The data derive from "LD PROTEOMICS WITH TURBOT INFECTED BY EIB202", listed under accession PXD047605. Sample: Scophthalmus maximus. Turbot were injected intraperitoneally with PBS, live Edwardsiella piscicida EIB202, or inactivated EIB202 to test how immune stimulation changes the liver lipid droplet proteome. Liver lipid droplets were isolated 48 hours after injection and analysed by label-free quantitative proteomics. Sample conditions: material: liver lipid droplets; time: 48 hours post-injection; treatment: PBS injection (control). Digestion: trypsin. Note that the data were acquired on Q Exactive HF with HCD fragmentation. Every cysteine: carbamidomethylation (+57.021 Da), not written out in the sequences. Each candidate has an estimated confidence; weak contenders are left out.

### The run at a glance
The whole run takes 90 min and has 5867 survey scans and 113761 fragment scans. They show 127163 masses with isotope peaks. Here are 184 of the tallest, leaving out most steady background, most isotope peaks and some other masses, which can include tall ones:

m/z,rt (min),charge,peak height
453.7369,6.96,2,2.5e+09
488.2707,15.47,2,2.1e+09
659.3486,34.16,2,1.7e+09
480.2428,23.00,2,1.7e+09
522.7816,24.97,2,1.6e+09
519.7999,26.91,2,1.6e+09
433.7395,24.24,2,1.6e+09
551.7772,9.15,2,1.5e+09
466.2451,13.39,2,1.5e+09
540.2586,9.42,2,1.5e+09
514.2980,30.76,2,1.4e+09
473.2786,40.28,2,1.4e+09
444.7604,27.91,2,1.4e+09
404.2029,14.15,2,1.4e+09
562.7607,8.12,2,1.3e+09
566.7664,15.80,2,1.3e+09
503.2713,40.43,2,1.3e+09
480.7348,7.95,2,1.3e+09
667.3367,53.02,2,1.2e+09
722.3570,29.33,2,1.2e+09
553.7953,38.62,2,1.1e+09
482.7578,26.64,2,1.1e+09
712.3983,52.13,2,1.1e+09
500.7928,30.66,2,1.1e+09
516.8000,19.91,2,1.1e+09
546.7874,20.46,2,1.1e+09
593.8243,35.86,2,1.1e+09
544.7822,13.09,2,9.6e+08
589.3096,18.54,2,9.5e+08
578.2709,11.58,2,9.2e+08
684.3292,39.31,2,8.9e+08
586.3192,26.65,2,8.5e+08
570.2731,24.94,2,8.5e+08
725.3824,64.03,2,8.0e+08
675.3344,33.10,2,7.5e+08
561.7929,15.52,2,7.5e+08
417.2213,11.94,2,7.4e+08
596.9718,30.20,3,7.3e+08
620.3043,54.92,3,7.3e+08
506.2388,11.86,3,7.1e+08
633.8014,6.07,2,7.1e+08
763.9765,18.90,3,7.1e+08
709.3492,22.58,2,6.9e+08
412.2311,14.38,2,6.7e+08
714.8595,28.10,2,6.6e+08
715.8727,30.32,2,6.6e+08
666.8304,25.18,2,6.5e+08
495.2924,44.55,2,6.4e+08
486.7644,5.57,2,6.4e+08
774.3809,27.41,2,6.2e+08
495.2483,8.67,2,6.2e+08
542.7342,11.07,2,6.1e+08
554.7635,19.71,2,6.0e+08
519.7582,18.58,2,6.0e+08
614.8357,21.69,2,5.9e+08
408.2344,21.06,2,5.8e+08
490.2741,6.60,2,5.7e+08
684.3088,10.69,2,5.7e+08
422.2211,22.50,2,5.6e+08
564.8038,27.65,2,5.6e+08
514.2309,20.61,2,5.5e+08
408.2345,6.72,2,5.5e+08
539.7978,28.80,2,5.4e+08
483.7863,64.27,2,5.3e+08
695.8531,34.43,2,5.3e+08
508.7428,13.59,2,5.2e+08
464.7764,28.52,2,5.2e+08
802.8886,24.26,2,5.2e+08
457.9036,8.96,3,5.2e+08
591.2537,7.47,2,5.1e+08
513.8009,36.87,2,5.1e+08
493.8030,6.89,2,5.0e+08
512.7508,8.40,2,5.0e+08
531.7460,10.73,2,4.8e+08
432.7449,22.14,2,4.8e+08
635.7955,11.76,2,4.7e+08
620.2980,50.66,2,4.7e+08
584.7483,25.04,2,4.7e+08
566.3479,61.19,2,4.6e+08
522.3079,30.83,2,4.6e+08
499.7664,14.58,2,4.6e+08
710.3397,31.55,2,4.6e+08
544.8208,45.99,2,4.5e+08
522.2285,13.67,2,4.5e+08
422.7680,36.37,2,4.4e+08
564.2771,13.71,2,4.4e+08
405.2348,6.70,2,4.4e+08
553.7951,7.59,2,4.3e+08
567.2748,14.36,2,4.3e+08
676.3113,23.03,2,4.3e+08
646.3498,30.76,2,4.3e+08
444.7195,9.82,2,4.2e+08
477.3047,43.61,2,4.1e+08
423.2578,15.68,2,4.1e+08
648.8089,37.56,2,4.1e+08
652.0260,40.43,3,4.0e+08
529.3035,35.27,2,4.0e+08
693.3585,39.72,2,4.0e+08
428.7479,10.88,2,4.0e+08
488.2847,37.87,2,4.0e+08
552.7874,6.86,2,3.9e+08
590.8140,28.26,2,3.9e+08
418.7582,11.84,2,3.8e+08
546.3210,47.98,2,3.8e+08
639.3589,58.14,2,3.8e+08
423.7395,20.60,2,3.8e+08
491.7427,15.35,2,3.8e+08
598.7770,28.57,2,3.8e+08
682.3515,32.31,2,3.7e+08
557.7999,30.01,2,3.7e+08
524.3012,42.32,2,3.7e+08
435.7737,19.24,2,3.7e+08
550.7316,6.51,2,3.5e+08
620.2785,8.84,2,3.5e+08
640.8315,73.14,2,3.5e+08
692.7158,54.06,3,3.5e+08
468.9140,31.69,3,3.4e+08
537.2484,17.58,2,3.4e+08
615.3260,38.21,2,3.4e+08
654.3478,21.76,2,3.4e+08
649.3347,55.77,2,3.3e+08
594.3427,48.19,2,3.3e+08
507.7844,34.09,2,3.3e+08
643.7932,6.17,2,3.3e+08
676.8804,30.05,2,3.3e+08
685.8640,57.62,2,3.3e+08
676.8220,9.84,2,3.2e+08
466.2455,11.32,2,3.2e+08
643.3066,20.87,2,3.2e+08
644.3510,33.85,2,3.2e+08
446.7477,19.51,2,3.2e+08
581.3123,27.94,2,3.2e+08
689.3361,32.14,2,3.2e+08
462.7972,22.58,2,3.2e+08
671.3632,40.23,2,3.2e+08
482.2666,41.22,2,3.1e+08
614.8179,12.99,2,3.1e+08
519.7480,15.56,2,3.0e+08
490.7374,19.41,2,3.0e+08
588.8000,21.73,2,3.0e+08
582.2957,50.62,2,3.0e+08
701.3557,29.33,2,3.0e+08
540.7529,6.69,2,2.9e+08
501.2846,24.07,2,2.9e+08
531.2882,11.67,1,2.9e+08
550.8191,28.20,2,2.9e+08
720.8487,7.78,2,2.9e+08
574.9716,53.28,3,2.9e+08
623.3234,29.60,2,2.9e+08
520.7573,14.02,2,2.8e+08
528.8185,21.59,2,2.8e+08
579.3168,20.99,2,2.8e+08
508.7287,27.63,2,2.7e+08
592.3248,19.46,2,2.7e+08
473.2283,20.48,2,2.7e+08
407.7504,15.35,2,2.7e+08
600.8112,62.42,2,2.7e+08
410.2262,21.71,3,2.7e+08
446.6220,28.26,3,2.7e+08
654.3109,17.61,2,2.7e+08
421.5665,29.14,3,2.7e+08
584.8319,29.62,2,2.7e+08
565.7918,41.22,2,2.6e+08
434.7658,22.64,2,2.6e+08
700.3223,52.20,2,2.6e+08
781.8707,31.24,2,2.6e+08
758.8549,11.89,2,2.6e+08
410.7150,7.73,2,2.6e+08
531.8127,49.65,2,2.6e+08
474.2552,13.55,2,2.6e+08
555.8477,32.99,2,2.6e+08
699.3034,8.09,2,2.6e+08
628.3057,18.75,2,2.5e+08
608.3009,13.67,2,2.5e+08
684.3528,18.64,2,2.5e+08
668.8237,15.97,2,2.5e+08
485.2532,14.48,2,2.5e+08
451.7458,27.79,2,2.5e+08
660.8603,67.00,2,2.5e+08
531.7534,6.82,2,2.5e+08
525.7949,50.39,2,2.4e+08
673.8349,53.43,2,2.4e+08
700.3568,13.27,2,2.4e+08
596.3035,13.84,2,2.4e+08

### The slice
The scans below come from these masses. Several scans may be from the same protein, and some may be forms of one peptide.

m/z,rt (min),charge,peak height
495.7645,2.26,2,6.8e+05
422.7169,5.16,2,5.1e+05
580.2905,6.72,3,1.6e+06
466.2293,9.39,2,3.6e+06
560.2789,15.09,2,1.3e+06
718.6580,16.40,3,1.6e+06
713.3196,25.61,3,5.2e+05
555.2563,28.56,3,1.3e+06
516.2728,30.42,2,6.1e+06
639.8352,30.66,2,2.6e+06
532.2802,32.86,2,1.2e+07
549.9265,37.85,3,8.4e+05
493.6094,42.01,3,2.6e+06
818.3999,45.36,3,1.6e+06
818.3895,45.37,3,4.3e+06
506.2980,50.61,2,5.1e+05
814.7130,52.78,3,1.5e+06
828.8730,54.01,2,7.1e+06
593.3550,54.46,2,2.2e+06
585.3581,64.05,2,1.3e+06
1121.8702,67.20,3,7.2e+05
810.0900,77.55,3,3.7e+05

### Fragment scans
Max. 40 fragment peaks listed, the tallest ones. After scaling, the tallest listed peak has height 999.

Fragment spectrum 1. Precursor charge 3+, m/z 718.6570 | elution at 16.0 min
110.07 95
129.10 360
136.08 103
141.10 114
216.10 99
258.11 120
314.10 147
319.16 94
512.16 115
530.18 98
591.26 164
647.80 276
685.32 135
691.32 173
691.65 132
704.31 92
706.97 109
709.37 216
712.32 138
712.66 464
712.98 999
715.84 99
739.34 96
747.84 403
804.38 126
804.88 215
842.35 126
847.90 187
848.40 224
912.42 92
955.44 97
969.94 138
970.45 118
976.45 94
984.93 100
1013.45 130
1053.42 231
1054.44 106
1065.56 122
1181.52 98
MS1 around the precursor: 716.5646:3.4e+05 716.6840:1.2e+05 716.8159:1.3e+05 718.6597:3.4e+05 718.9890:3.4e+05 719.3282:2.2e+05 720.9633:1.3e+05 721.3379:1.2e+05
Fragment assignments: {"b2": 216.10, "int. EQ": 258.11, "b3-17": 314.10, "b5-17": 530.18, "y9^2": 591.26, "y10^2": 647.80, "y11^2": 712.32, "prec-18^3": 712.66, "prec-17^3": 712.98, "y12-64^2": 715.84, "y12-17^2": 739.34, "y12^2": 747.84, "y13^2": 804.38, "y13^2 13C": 804.88, "b8-18": 842.35, "y14^2": 847.90, "y14^2 13C": 848.40, "y15^2": 912.42, "b9-18": 955.44, "y16^2": 969.94, "y17^2": 1013.45, "y8": 1053.42, "y9": 1181.52}
Rank 1: QSDESLAEIKEQEEEM(ox)SR
ID confidence: 99%

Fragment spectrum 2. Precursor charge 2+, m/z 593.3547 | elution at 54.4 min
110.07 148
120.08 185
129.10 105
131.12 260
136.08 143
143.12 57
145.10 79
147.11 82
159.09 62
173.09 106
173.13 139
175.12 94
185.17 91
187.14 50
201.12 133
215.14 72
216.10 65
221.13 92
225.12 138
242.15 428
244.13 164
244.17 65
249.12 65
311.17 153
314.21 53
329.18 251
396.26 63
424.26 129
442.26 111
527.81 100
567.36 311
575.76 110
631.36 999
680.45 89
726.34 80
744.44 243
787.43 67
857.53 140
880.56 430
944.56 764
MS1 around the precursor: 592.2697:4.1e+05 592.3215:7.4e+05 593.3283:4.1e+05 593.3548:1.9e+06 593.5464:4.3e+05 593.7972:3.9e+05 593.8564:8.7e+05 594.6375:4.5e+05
Fragment assignments: {"int. SL-28": 173.13, "y1": 175.12, "int. SL": 201.12, "int. QS": 216.10, "b2-17": 225.12, "b2": 242.15, "b3-18": 311.17, "int. SLI": 314.21, "b3": 329.18, "b4-18": 424.26, "b4": 442.26, "y9-18^2": 527.81, "y5-64": 567.36, "y5": 631.36, "y6-64": 680.45, "y6": 744.44, "y7": 857.53, "y8-64": 880.56, "y8": 944.56}
Rank 1: IQSLIPVM(ox)LR
ID confidence: 99%

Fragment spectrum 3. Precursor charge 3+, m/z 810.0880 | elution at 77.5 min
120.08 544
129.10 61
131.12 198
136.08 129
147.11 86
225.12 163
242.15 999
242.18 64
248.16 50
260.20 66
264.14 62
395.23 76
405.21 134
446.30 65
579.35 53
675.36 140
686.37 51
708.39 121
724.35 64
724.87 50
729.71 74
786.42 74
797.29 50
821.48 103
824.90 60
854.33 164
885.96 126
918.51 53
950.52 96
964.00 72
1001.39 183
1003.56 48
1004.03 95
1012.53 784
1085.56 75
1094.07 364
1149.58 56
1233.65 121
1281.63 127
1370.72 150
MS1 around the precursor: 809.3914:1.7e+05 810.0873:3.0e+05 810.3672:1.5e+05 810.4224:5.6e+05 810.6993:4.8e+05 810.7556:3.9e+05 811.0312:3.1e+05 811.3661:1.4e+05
Fragment assignments: {"y1-18": 129.10, "immonium Y": 136.08, "y1": 147.11, "b2-17": 225.12, "b2": 242.15, "y2": 260.20, "b3": 405.21, "y4": 446.30, "y19^3": 675.36, "y20^3": 729.71, "y16^2": 885.96, "y8": 918.51, "y18^2": 964.00, "y19-17^2": 1004.03, "y19^2": 1012.53, "y20-17^2": 1085.56, "y20^2": 1094.07, "y21-17^2": 1149.58, "y11": 1233.65, "y12": 1370.72}
Rank 1: IQYPGVAESIHSDINNLMSVLK
ID confidence: 90%

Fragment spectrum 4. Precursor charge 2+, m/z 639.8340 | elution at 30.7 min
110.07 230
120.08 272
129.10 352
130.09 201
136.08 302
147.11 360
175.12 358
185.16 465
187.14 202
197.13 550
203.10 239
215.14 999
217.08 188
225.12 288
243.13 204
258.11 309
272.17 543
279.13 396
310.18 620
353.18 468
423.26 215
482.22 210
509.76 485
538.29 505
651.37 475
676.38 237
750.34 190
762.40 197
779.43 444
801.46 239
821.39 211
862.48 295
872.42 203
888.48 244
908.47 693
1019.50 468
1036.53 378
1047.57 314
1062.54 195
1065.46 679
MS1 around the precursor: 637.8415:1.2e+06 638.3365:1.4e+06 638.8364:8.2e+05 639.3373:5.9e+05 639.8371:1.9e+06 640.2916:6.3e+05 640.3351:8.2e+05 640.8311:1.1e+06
Fragment assignments: {"y1-18": 129.10, "y1-17": 130.09, "immonium Y": 136.08, "y1": 147.11, "a2": 215.14, "b2-18": 225.12, "b2": 243.13, "int. QE": 258.11, "y2": 310.18, "b3-18": 353.18, "y3": 423.26, "b4-18": 482.22, "y8-18^2": 509.76, "y4": 538.29, "y5": 651.37, "y6-17": 762.40, "y6": 779.43, "y7": 908.47, "y8-17": 1019.50, "y8": 1036.53}
Rank 1: ELQEQIDIYK
ID confidence: 99%

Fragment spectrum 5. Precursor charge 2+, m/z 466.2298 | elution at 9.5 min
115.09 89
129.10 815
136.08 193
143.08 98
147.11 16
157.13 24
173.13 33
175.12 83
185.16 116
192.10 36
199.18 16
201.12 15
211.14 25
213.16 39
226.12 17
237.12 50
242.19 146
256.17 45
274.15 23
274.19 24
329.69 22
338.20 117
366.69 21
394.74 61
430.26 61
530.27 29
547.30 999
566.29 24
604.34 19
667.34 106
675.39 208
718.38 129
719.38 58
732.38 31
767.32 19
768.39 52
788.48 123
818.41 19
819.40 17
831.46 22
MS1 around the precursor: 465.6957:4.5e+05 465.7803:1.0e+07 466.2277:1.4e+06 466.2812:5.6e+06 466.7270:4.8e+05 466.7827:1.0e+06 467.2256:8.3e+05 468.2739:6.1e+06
Fragment assignments: {"immonium Y": 136.08, "y1": 175.12, "a2": 237.12, "y2": 274.19, "y4": 566.29, "y5": 667.34, "y6": 768.39}
Rank 1: YTTYEVR
ID confidence: 90%
Probable co-eluting peptide: AALKPQFR, charge 2, m/z 465.78; its peaks: b2 143.08, b3 256.17, y4 547.30, y5 675.39, y6 788.48

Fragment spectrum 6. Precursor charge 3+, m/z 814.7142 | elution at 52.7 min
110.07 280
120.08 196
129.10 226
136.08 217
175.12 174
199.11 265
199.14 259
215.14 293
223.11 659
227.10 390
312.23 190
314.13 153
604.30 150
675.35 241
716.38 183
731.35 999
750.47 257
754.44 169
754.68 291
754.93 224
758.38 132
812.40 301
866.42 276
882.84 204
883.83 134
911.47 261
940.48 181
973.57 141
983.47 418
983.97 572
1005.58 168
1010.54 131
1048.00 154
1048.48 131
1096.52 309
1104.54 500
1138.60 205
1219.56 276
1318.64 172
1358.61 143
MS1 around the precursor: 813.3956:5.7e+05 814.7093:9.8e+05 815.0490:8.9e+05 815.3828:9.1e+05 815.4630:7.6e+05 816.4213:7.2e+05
Fragment assignments: {"immonium H": 110.07, "immonium F": 120.08, "immonium Y": 136.08, "y1": 175.12, "a2": 223.11, "int. PES": 314.13, "y6": 604.30, "y7": 675.35, "y20^3": 731.35, "y14^2": 758.38, "y8": 812.40, "y16^2": 866.42, "y9": 911.47, "y18^2": 983.47, "y18^2 13C": 983.97, "y10": 1010.54, "b19^2": 1048.48, "y20^2": 1096.52, "y11": 1138.60}
Rank 1: SYPESFTDDYVQVVHAASVGDR
ID confidence: 99%
Probable co-eluting peptide: VVIVDPDTGLEMSVR, charge 2, m/z 815.43; its peaks: b2 199.14, b3 312.23, y10 1104.54, y11 1219.56, y12 1318.64

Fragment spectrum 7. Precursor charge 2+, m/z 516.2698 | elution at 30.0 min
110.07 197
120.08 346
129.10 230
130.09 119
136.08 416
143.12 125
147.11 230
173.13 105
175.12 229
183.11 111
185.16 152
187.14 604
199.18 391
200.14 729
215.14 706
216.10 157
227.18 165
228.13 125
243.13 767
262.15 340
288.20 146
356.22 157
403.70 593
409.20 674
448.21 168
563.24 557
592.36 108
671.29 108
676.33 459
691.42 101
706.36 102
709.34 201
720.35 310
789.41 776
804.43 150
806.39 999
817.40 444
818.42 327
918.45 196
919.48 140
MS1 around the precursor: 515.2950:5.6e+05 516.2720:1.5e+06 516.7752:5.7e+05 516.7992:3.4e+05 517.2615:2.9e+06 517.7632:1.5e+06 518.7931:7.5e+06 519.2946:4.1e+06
Fragment assignments: none made
Rank 1: not identified

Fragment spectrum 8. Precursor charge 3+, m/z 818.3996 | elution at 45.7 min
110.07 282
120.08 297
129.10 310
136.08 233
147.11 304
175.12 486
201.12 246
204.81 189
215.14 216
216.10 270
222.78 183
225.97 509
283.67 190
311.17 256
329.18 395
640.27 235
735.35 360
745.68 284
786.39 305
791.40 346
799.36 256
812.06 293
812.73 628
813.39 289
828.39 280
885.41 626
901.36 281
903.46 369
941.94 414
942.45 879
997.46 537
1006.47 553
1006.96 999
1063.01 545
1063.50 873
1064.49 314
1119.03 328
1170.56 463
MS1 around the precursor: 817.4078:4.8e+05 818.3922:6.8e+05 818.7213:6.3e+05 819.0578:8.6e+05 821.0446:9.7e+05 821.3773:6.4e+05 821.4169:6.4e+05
Fragment assignments: {"immonium H": 110.07, "y1": 175.12, "b2": 201.12, "b3-18": 311.17, "b3": 329.18, "prec-17^3": 812.73, "y15^2": 885.41, "y8": 903.46, "y16^2": 941.94, "y16^2 13C": 942.45, "y17-18^2": 997.46, "y17^2": 1006.47, "y18^2": 1063.01, "y18^2 13C": 1063.50, "y20^2": 1170.56}
Rank 1: ISQLELDLDEEHQSGDQLIDR
ID confidence: 90%

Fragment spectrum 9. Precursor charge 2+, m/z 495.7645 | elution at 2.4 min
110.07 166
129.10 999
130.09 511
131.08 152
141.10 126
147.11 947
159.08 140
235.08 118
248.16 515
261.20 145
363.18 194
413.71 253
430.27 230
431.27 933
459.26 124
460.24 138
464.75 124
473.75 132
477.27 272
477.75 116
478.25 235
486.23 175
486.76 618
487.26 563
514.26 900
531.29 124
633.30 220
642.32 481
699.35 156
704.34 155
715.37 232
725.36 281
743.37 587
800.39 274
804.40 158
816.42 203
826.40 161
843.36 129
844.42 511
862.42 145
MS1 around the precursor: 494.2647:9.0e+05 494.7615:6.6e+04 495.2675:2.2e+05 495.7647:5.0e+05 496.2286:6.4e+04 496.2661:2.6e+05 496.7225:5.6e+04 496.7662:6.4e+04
Fragment assignments: {"y1-18": 129.10, "y1-17": 130.09, "y1": 147.11, "y2": 248.16, "b6-18^2": 363.18, "b7-18^2": 413.71, "y4-18": 459.26, "y4-17": 460.24, "y4": 477.27, "prec-18^2": 486.76, "prec-17^2": 487.26, "b4": 514.26, "b5": 642.32, "a6": 715.37, "b6-18": 725.36, "b6": 743.37, "a7": 816.42, "b7-18": 826.40, "b7": 844.42}
Rank 1: RLEDQTTK
ID confidence: 99%

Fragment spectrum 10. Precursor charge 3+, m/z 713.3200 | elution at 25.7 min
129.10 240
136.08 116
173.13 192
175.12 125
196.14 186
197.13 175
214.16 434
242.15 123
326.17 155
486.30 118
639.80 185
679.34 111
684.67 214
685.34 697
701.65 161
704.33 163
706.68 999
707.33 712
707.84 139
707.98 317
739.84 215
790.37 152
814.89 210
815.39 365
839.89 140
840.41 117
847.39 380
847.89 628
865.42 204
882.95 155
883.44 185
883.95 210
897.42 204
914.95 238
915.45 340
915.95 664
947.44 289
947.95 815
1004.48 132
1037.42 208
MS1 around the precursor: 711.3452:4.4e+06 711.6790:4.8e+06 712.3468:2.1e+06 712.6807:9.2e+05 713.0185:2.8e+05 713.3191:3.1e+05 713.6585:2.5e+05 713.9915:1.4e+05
Against scan 1, this peptide measures about 16.01 Da lighter. Moved by the same mass, divided by the ion's charge: scan 1's y8 to 1037.42, y10^2 to 639.80, y12^2 to 739.84, y14^2 to 839.89.
Fragment assignments: {"y1": 175.12, "y10^2": 639.80, "y11^2": 704.33, "prec-18^3": 707.33, "y12^2": 739.84, "y14^2": 839.89, "y8": 1037.42}
Rank 1: QSDESLAEIKEQEEEMSR
ID confidence: 90%

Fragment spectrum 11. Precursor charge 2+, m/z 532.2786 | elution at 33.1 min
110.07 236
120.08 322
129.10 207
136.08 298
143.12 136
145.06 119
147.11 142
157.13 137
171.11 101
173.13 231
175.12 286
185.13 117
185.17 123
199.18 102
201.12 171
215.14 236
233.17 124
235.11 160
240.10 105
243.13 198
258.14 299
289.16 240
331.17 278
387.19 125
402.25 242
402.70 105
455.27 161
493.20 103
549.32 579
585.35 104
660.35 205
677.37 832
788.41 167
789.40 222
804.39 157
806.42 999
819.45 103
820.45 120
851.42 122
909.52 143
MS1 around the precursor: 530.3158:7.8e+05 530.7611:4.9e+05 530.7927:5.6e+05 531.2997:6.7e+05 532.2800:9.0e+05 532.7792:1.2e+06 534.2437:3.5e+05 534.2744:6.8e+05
Fragment assignments: {"immonium F": 120.08, "int. GL-28": 143.12, "b2": 145.06, "int. GL": 171.11, "y1": 175.12, "int. LE-28": 215.14, "int. LE": 243.13, "b3": 258.14, "y2": 289.16, "y3": 402.25, "y4": 549.32, "y5-17": 660.35, "y5": 677.37, "y6-18": 788.41, "y6": 806.42}
Rank 1: SGLEQFINR
ID confidence: 99%

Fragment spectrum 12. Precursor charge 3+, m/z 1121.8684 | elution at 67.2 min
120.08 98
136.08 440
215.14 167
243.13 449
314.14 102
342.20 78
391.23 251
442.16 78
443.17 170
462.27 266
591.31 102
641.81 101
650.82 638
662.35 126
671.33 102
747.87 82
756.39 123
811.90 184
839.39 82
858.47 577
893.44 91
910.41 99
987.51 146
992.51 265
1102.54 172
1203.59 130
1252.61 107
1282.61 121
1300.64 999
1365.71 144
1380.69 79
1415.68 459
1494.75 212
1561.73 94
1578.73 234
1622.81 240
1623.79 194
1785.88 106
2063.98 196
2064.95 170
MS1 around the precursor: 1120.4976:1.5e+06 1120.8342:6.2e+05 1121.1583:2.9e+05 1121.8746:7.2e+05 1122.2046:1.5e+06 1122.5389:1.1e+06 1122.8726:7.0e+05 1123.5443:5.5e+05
Fragment assignments: {"immonium F": 120.08, "immonium Y": 136.08, "a2": 215.14, "b2": 243.13, "int. DPT": 314.14, "b3": 342.20, "y3": 391.23, "int. YYD": 442.16, "y4": 462.27, "y5": 591.31, "y12-18^2": 641.81, "y12^2": 650.82, "y6": 662.35, "b6": 671.33, "b13^2": 747.87, "b14^2": 811.90, "y8": 858.47, "b15^2": 893.44, "y9": 987.51, "b9": 992.51, "y10": 1102.54, "y11": 1203.59, "b11": 1252.61, "y12-18": 1282.61, "y12": 1300.64, "b12": 1365.71, "y13": 1415.68, "b13": 1494.75, "y14": 1578.73, "b14": 1622.81, "b15": 1785.88, "b17": 2063.98}
Rank 1: IEVEEALAHPYLEQYYDPTDEPVAEAPFK
ID confidence: 99%

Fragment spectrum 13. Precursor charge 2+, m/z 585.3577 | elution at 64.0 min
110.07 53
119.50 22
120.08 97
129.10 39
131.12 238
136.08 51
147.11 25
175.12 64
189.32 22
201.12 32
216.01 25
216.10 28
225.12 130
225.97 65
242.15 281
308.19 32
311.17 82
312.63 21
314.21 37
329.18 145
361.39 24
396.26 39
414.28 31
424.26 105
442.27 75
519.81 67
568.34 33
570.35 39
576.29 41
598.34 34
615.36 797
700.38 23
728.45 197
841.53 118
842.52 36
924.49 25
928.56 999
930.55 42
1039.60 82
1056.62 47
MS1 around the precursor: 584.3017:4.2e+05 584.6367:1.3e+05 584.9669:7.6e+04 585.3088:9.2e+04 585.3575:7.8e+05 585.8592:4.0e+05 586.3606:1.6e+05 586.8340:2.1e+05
Compared with scan 2, the neutral mass is about 15.99 Da lighter. The peaks in common include scan 2's b2, b3, b4 and y1. Moved by the same mass: scan 2's y5 to 615.36, y6 to 728.45, y7 to 841.53, y8 to 928.56.
Fragment assignments: {"y1": 175.12, "int. SL": 201.12, "int. QS": 216.10, "b2-17": 225.12, "b2": 242.15, "y5^2": 308.19, "b3-18": 311.17, "b3": 329.18, "b4-18": 424.26, "b4": 442.27, "y9-18^2": 519.81, "y5-17": 598.34, "y5": 615.36, "y6": 728.45, "y7": 841.53, "y8": 928.56, "y9-17": 1039.60, "y9": 1056.62}
Rank 1: IQSLIPVMLR
ID confidence: 99%

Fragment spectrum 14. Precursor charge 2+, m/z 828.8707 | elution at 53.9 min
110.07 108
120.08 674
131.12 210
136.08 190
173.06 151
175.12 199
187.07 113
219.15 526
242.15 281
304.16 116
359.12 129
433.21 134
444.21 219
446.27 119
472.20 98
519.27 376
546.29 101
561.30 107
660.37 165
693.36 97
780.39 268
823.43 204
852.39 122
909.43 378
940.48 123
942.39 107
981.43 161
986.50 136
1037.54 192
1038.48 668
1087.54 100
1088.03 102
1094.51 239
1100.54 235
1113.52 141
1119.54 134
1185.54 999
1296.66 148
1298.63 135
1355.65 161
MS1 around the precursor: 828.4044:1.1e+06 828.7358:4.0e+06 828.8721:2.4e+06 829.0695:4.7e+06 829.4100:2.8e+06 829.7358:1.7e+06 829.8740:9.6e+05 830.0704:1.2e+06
Fragment assignments: {"immonium F": 120.08, "b2": 173.06, "y1": 175.12, "int. EG": 187.07, "y2": 304.16, "b4": 359.12, "y3": 433.21, "a5": 444.21, "b5": 472.20, "y4": 546.29, "y5": 693.36, "y6": 780.39, "y7": 909.43, "y8": 1038.48, "y9": 1185.54, "y10": 1298.63, "y11": 1355.65}
Rank 1: GDEGLFEESFIEER
ID confidence: 99%
Probable co-eluting peptide: FVDGLM(ox)IHSGDPVNYYVDTAVR, charge 3, m/z 828.73; its peaks: y4 446.27, y5 561.30, y6 660.37, y7 823.43, y8 986.50, y9 1100.54, y11 1296.66

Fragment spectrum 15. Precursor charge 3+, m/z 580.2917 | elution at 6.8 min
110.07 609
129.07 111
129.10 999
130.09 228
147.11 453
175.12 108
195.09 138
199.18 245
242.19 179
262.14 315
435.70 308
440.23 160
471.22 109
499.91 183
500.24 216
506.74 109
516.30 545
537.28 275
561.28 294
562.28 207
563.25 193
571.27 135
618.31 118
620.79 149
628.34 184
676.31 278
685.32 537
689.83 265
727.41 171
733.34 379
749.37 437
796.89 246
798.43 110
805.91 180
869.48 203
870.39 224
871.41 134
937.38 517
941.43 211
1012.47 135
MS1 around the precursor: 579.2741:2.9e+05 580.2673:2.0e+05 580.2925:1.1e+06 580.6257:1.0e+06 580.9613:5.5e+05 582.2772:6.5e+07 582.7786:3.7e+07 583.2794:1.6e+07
Fragment assignments: {"immonium H": 110.07, "b2": 129.07, "y1-18": 129.10, "y1-17": 130.09, "y1": 147.11, "int. LK": 242.19, "y2": 262.14, "y7^2": 435.70, "y8^2": 471.22, "y13^3": 499.91, "y9^2": 506.74, "b11^2": 561.28, "y5": 618.31, "y11^2": 620.79, "b6": 628.34, "y12-18^2": 676.31, "y12^2": 685.32, "b13^2": 689.83, "b7": 727.41, "y6": 733.34, "y13^2": 749.37, "b15^2": 796.89, "b8": 798.43, "y14^2": 805.91, "b9": 869.48, "y7": 870.39, "y8": 941.43, "y9": 1012.47}
Rank 1: GALKEEVAAHDQEVDK
ID confidence: 99%

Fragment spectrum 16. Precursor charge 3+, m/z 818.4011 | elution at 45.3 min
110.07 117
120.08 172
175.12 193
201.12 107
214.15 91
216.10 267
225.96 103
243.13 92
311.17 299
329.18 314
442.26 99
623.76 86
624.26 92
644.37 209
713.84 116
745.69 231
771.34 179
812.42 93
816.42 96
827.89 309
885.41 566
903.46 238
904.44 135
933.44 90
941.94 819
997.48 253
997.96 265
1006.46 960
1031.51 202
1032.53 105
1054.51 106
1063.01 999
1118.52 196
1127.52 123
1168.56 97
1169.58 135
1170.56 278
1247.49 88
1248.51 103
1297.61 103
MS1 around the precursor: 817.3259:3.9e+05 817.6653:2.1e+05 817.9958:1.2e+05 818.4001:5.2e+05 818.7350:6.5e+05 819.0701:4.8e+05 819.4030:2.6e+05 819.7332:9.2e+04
Same precursor as scan 8 and at about the same time. Shared peaks include that scan's b3, y1, y8, y15^2, y16^2, y17^2, y18^2 and y20^2.
Fragment assignments: {"immonium H": 110.07, "y1": 175.12, "b2": 201.12, "int. SQ": 216.10, "int. LE": 243.13, "b3-18": 311.17, "b3": 329.18, "b4": 442.26, "y5": 644.37, "y12^2": 713.84, "y13^2": 771.34, "y7": 816.42, "y14^2": 827.89, "y15^2": 885.41, "y8": 903.46, "y16-17^2": 933.44, "y16^2": 941.94, "y17-18^2": 997.48, "y17-17^2": 997.96, "y17^2": 1006.46, "y9": 1031.51, "y18-17^2": 1054.51, "y18^2": 1063.01, "y19-17^2": 1118.52, "y10": 1168.56, "y20^2": 1170.56, "y11": 1297.61}
Rank 1: ISQLELDLDEEHQSGDQLIDR
ID confidence: 99%

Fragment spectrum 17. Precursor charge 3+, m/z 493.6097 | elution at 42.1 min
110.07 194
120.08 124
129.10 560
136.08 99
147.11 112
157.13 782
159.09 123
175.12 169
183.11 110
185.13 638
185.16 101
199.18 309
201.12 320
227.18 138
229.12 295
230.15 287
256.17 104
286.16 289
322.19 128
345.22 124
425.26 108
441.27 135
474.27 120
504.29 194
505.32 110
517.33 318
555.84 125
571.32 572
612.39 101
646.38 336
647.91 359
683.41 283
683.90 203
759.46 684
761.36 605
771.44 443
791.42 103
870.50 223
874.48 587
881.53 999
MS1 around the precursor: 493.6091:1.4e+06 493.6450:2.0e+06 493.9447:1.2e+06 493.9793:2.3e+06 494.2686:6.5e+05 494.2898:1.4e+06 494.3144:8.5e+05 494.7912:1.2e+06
Fragment assignments: {"immonium H": 110.07, "a2": 157.13, "immonium W": 159.09, "y1": 175.12, "b2": 185.13, "y5^2": 286.16, "y3": 345.22, "y4": 474.27, "y9^2": 504.29, "y5": 571.32, "y7": 771.44, "b7-18": 791.42, "y8": 870.50}
Rank 1: IAWTHVTVPEGLR
ID confidence: 99%

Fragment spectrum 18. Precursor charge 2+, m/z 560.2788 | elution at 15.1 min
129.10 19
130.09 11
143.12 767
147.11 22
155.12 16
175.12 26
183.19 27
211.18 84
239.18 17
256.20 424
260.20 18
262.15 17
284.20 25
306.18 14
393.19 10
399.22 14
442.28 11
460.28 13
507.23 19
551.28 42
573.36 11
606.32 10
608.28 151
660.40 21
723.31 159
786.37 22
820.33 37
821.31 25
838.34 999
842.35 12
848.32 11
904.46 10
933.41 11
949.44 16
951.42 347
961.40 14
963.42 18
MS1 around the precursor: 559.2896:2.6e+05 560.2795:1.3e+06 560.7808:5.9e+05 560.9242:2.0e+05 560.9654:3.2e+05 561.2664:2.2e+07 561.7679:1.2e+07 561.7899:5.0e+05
Fragment assignments: {"y1-18": 129.10, "y1-17": 130.09, "y1": 147.11, "y2": 260.20, "y4": 460.28, "prec-18^2": 551.28, "y5": 573.36, "y6": 660.40, "b8-18": 842.35, "y8": 904.46}
Rank 1: QSDESLAEIK
ID confidence: 90%

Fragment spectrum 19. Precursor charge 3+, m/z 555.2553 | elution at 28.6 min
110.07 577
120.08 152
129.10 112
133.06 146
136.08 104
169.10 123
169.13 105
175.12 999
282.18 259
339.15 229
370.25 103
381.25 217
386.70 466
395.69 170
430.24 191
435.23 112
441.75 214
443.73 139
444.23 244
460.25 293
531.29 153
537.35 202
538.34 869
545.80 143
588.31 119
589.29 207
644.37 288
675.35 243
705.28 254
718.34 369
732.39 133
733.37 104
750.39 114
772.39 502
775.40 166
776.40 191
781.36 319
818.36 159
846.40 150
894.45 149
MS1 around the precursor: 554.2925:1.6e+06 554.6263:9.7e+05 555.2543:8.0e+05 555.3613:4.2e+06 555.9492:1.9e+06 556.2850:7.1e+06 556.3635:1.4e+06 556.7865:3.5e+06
Fragment assignments: {"immonium H": 110.07, "immonium F": 120.08, "y1": 175.12, "y4": 460.25, "y5": 589.29, "b5": 705.28, "y6": 718.34, "b6": 818.36, "y7": 846.40}
Rank 1: CLHM(ox)FLQEEGIDR
ID confidence: 99%

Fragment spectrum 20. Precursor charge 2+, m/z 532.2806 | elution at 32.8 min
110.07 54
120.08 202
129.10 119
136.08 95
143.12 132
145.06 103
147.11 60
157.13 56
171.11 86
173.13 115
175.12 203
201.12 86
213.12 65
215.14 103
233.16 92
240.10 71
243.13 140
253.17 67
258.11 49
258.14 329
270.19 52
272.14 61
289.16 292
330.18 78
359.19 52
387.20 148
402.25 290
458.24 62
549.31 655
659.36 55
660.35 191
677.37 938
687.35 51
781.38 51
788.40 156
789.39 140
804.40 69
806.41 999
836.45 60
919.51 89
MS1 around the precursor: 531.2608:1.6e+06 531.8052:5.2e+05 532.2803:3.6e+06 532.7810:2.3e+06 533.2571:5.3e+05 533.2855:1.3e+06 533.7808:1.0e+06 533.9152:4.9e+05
Same precursor as scan 11 and at about the same time. Shared peaks include scan 11's b2, b3, y1, y2, y3, y4, y5 and y6.
Fragment assignments: {"immonium F": 120.08, "int. GL-28": 143.12, "b2": 145.06, "int. GL": 171.11, "y1": 175.12, "int. LE-28": 215.14, "int. EQ-18": 240.10, "int. LE": 243.13, "int. EQ": 258.11, "b3": 258.14, "y2-17": 272.14, "y2": 289.16, "y3": 402.25, "y4": 549.31, "y5-17": 660.35, "y5": 677.37, "y6-18": 788.40, "y6-17": 789.39, "y6": 806.41, "y7": 919.51}
Rank 1: SGLEQFINR
ID confidence: 99%

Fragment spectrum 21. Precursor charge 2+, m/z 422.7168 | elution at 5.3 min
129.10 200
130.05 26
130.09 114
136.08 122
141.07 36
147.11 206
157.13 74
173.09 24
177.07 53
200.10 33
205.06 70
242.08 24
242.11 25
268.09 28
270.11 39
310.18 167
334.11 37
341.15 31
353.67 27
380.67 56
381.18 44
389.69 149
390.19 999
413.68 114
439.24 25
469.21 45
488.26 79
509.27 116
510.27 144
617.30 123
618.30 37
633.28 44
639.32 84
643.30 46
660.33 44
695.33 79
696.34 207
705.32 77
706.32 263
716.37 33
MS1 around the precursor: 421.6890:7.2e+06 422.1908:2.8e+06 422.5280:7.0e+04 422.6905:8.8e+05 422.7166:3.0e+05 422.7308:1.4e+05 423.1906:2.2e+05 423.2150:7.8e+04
Fragment assignments: {"y5": 488.26, "y6": 617.30, "y7": 716.37}
Rank 1: GAVEGQAGR
ID confidence: 80%
Not ruled out: other (20%)

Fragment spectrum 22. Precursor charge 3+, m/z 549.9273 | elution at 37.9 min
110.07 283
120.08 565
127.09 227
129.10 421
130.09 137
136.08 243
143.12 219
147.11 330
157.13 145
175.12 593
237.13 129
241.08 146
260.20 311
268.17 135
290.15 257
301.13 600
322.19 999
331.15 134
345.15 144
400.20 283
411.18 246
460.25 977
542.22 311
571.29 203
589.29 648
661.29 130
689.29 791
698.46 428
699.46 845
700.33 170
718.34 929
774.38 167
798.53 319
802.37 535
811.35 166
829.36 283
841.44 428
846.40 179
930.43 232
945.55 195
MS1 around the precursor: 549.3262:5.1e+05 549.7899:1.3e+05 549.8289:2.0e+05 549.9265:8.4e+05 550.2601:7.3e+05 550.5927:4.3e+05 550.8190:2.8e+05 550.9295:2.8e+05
Compared with scan 19, this peptide measures about 15.98 Da lighter. Shared peaks include that scan's y1, y4, y5, y6 and y7. Shifted by that mass: that scan's b5 to 689.29, b6 to 802.37.
Fragment assignments: {"immonium H": 110.07, "immonium F": 120.08, "y1": 175.12, "y2": 290.15, "b5^2": 345.15, "b3": 411.18, "y4": 460.25, "b4": 542.22, "y5-18": 571.29, "y5": 589.29, "a5": 661.29, "b5": 689.29, "y6-18": 700.33, "y6": 718.34, "a6": 774.38, "b6": 802.37, "y7-17": 829.36, "y7": 846.40, "b7": 930.43}
Rank 1: CLHMFLQEEGIDR
ID confidence: 99%

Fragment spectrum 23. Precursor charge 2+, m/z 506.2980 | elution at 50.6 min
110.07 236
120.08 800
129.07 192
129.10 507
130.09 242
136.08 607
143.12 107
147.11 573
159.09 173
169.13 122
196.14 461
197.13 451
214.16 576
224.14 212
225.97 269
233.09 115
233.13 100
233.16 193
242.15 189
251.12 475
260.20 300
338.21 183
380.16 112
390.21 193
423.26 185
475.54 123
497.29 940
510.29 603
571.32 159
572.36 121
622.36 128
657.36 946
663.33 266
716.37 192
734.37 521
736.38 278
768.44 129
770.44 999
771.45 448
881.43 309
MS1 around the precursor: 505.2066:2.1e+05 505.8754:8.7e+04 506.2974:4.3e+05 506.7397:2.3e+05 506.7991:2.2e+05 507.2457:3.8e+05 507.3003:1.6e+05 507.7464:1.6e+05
Fragment assignments: {"immonium F": 120.08, "y1-18": 129.10, "y1-17": 130.09, "immonium Y": 136.08, "y1": 147.11, "a2": 214.16, "b2-18": 224.14, "b2": 242.15, "y2": 260.20, "b3-17": 338.21, "y3": 423.26, "prec-18^2": 497.29, "y4": 510.29, "b5-18": 571.32, "y5": 657.36, "y6": 770.44}
Rank 1: QILFSYLK
ID confidence: 99%
Probable co-eluting peptide: MFASWWGK, charge 2, m/z 506.74; its peaks: y3 390.21, y5 663.33, y6 734.37, y7 881.43

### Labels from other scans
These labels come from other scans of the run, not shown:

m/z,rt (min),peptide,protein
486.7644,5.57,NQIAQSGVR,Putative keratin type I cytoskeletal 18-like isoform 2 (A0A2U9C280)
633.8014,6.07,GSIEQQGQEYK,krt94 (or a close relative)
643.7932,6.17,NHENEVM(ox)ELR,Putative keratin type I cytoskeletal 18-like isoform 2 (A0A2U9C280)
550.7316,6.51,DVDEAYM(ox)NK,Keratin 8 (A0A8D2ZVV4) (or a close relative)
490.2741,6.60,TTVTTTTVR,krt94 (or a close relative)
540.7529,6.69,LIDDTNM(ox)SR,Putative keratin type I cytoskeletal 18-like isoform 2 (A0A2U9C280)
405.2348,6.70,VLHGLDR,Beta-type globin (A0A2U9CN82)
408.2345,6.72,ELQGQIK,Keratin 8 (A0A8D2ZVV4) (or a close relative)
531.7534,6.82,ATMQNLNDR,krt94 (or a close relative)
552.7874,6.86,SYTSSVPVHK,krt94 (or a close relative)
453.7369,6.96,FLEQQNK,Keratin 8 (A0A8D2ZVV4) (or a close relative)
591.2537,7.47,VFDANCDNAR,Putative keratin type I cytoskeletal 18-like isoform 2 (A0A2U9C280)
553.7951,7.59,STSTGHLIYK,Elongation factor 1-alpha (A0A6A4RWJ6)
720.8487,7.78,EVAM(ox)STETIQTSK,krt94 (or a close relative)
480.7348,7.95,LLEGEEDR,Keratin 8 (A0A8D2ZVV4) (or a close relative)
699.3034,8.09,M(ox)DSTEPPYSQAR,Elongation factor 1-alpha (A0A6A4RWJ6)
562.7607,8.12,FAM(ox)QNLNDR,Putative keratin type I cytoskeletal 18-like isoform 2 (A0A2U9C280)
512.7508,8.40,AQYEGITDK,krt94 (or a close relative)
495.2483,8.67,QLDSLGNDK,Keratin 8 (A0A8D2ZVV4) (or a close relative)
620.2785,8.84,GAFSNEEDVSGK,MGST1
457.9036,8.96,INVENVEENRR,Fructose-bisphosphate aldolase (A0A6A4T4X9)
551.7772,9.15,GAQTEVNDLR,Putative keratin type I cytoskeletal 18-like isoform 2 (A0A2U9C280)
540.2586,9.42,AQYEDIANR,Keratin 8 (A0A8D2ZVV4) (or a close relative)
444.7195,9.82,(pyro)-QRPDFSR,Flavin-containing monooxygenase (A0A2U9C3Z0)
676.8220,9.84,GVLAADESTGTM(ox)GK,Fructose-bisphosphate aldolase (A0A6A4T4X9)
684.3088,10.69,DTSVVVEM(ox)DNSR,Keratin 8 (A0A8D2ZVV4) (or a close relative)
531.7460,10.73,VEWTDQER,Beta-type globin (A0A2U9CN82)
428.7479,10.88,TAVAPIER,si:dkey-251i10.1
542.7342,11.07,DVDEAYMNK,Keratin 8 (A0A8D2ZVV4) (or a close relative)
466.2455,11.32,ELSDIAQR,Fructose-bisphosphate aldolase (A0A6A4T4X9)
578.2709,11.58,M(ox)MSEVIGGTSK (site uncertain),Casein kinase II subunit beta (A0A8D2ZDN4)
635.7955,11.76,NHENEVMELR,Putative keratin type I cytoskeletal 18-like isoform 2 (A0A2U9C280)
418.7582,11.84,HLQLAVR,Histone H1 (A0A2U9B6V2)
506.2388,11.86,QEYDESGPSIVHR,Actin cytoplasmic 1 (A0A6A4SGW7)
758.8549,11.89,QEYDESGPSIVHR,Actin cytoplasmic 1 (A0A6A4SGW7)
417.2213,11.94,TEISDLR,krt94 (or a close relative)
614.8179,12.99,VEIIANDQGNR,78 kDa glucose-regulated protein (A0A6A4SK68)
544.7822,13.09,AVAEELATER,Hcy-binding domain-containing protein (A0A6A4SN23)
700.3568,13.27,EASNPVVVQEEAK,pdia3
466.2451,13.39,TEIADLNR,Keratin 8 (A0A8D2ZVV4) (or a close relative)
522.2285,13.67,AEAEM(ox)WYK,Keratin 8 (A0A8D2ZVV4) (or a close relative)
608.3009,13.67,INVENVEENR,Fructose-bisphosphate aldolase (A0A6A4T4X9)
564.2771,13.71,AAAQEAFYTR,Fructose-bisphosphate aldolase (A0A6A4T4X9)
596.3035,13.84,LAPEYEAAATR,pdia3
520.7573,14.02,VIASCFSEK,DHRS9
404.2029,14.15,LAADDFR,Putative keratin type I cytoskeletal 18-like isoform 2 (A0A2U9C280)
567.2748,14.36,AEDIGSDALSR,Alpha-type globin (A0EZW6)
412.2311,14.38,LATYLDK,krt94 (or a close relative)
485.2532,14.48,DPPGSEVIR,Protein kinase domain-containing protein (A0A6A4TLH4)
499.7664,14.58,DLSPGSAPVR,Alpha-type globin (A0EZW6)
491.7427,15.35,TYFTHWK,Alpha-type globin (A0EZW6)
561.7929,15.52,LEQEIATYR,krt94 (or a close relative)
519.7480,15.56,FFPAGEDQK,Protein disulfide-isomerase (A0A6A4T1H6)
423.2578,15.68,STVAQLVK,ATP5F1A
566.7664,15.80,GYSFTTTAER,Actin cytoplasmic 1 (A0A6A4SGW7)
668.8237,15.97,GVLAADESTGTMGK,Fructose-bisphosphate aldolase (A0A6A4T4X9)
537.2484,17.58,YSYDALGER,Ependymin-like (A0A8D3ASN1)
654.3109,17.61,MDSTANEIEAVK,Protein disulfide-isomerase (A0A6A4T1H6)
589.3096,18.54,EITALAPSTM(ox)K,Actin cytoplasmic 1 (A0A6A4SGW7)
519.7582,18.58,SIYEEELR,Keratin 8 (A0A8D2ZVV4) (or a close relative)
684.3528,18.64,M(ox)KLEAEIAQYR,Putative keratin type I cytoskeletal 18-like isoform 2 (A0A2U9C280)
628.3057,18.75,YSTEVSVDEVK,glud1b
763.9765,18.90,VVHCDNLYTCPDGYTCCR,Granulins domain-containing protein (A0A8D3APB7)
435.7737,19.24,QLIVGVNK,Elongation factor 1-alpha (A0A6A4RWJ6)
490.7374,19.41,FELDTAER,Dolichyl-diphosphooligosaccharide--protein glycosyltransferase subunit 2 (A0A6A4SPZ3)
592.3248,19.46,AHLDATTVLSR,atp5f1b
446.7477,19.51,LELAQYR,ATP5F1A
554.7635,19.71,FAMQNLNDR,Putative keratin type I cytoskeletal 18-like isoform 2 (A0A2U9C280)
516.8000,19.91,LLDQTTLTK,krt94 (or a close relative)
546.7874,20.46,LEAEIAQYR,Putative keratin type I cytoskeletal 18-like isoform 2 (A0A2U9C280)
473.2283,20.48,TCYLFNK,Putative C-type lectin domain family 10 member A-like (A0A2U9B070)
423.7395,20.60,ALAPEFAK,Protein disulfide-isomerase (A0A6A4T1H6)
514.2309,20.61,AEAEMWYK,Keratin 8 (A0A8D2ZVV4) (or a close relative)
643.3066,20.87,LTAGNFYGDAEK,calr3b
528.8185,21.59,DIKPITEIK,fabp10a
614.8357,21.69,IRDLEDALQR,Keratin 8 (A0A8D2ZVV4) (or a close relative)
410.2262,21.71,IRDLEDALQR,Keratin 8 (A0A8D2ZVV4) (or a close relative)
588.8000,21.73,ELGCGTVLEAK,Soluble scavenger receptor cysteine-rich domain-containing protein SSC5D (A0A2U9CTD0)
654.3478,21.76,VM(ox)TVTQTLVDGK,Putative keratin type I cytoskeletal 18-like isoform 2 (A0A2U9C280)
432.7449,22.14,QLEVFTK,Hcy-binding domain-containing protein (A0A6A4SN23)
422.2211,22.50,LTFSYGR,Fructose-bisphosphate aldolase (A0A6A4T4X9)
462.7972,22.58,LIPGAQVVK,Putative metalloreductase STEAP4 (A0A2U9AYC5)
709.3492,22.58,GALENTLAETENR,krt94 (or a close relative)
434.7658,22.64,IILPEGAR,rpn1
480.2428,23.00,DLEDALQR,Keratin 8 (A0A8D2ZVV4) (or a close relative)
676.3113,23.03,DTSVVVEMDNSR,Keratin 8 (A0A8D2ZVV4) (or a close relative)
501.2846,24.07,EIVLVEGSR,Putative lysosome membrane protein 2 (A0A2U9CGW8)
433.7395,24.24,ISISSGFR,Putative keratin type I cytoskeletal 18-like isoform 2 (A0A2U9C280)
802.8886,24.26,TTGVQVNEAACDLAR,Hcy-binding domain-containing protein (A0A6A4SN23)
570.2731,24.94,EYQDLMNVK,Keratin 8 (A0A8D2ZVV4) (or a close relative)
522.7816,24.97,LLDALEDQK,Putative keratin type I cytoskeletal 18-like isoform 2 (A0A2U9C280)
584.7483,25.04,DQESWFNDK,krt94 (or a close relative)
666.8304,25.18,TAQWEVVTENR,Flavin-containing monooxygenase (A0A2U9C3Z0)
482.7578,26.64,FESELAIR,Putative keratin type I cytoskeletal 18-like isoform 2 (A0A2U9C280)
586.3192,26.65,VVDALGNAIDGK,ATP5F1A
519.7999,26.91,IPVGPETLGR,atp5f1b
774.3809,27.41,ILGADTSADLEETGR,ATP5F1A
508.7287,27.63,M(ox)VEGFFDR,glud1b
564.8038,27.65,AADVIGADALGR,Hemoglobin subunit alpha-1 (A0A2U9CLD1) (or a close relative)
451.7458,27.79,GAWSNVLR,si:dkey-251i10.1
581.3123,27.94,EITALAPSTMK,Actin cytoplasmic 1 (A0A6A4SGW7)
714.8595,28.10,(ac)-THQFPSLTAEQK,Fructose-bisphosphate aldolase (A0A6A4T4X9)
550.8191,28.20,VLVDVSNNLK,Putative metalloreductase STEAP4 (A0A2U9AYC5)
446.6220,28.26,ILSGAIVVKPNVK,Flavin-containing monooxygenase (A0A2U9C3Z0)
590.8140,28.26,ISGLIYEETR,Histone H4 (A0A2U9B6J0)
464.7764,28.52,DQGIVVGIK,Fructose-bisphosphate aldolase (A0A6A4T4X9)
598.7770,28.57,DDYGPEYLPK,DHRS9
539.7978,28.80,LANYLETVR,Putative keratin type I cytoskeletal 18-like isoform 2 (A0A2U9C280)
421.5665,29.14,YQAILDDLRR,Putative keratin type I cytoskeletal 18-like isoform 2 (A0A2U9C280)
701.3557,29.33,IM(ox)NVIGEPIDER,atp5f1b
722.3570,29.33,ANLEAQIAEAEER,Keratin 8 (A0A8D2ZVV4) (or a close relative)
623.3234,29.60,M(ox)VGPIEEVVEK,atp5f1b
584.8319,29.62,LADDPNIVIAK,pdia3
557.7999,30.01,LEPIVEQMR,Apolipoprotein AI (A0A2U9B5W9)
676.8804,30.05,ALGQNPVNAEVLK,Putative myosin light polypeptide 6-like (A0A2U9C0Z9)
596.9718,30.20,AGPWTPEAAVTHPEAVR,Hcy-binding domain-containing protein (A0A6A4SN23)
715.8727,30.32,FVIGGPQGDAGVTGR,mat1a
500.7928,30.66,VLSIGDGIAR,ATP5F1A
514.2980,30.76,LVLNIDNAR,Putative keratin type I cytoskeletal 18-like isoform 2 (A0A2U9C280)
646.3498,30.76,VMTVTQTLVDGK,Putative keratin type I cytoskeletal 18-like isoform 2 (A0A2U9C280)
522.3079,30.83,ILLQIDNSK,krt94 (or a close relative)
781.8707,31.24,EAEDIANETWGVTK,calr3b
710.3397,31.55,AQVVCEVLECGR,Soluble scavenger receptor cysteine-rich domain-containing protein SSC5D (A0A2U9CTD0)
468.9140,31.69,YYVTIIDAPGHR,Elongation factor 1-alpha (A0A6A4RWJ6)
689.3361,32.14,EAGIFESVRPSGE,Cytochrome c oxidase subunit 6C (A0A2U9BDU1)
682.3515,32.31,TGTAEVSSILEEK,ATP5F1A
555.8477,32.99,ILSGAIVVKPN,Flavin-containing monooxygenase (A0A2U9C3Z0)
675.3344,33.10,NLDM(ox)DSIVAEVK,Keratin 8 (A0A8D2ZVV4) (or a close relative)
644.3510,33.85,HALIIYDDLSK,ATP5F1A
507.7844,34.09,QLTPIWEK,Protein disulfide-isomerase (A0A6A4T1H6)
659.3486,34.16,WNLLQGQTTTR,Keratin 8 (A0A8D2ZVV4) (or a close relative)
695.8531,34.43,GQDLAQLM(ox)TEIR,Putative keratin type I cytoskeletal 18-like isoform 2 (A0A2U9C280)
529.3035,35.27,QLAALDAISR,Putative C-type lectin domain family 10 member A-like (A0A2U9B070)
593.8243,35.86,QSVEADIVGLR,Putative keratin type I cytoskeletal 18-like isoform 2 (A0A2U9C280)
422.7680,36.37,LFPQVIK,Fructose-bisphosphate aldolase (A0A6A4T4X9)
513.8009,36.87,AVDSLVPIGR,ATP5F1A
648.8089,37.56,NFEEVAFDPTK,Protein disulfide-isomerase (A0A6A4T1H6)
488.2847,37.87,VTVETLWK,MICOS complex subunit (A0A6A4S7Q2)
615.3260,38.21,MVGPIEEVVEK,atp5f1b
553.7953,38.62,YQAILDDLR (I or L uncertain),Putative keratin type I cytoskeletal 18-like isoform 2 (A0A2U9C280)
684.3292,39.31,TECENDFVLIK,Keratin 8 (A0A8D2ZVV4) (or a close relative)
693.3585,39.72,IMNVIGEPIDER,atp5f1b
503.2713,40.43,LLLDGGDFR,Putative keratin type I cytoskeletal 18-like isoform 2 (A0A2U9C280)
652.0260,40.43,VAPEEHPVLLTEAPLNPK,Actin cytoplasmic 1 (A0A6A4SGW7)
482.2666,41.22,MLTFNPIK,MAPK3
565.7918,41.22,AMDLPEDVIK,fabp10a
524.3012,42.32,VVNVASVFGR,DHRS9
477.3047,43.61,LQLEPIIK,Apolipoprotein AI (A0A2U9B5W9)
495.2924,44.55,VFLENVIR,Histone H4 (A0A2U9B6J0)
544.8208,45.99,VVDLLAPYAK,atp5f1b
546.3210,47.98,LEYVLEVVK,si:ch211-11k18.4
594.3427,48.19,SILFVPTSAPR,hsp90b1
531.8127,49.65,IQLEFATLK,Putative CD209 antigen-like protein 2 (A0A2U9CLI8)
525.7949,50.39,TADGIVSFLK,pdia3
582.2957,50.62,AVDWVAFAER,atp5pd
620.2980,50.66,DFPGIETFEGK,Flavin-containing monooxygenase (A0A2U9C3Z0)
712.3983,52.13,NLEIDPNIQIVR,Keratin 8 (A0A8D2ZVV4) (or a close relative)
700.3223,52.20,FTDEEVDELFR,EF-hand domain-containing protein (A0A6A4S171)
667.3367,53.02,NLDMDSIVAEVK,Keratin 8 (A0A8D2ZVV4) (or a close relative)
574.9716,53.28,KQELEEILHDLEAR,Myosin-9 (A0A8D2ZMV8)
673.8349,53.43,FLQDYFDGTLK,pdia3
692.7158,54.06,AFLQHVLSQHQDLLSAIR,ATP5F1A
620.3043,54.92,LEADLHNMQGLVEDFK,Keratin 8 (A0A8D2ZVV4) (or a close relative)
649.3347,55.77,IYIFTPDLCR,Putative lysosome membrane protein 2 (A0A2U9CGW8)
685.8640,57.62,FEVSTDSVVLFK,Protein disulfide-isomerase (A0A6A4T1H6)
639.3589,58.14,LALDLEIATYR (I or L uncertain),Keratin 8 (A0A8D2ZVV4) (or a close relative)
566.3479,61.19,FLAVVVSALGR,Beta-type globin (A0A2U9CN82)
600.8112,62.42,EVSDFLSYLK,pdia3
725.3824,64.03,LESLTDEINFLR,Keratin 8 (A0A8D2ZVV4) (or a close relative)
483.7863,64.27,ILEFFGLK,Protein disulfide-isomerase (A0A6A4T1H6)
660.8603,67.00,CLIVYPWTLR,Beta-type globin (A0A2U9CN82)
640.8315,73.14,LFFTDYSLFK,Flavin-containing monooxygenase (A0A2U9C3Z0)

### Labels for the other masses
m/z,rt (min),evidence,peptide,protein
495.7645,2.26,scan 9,RLEDQTTK,CGNL1
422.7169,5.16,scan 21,GAVEGQAGR (uncertain),"CGNL1, if the peptide is right"
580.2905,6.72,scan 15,GALKEEVAAHDQEVDK,CGNL1
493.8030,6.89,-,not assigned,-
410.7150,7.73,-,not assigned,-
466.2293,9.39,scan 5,YTTYEVR,Sorting nexin 12 isoform 2 (A0A2U9B7Y6)
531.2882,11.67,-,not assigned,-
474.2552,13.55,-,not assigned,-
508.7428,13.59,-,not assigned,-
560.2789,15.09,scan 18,QSDESLAEIK,CGNL1
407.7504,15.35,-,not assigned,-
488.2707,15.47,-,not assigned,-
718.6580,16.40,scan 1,QSDESLAEIKEQEEEM(ox)SR,CGNL1
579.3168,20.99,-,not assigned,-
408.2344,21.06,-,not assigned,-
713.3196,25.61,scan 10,QSDESLAEIKEQEEEMSR,CGNL1
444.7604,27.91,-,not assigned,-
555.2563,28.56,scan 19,CLHM(ox)FLQEEGIDR,Sorting nexin 12 isoform 2 (A0A2U9B7Y6)
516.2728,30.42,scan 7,not assigned,-
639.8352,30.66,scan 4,ELQEQIDIYK,CGNL1
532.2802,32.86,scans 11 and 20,SGLEQFINR,Sorting nexin 12 isoform 2 (A0A2U9B7Y6)
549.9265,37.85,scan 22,CLHMFLQEEGIDR,Sorting nexin 12 isoform 2 (A0A2U9B7Y6)
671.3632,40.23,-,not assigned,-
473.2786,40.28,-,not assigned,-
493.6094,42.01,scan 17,IAWTHVTVPEGLR,CUGBP Elav-like family member 1 (A0A6A4T7X4)
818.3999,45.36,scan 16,ISQLELDLDEEHQSGDQLIDR,CGNL1
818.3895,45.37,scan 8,ISQLELDLDEEHQSGDQLIDR,CGNL1
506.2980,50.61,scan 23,QILFSYLK,CGNL1
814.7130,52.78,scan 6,SYPESFTDDYVQVVHAASVGDR,coq8b
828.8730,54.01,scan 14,GDEGLFEESFIEER,Sorting nexin 12 isoform 2 (A0A2U9B7Y6)
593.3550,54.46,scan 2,IQSLIPVM(ox)LR,coq8b
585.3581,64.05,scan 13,IQSLIPVMLR,coq8b
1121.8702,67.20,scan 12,IEVEEALAHPYLEQYYDPTDEPVAEAPFK,mapk1
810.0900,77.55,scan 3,IQYPGVAESIHSDINNLMSVLK,coq8b

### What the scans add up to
- Scans 1, 4, 8, 9, 10, 15, 16, 18 and 23: 7 peptides of Cingulin like 1 (CGNL1, A0A8D2ZDX4). These scans cover residues 577-584, 649-656, 782-797, 892-909, 987-996 and 1087-1107 of its 1325 residues. Scan 21 may belong here too.
- Scans 2, 3, 6 and 13: 3 peptides of Coenzyme Q8B (coq8b, A0A8D2ZDE7). These scans cover residues 345-366, 499-520 and 573-582 of its 640 residues.
- Scans 5, 11, 14, 19, 20 and 22: 4 peptides of Sorting nexin 12 isoform 2 (SMAX5B_006761, A0A2U9B7Y6). These scans cover residues 47-53, 106-119, 121-129 and 141-153 of its 203 residues.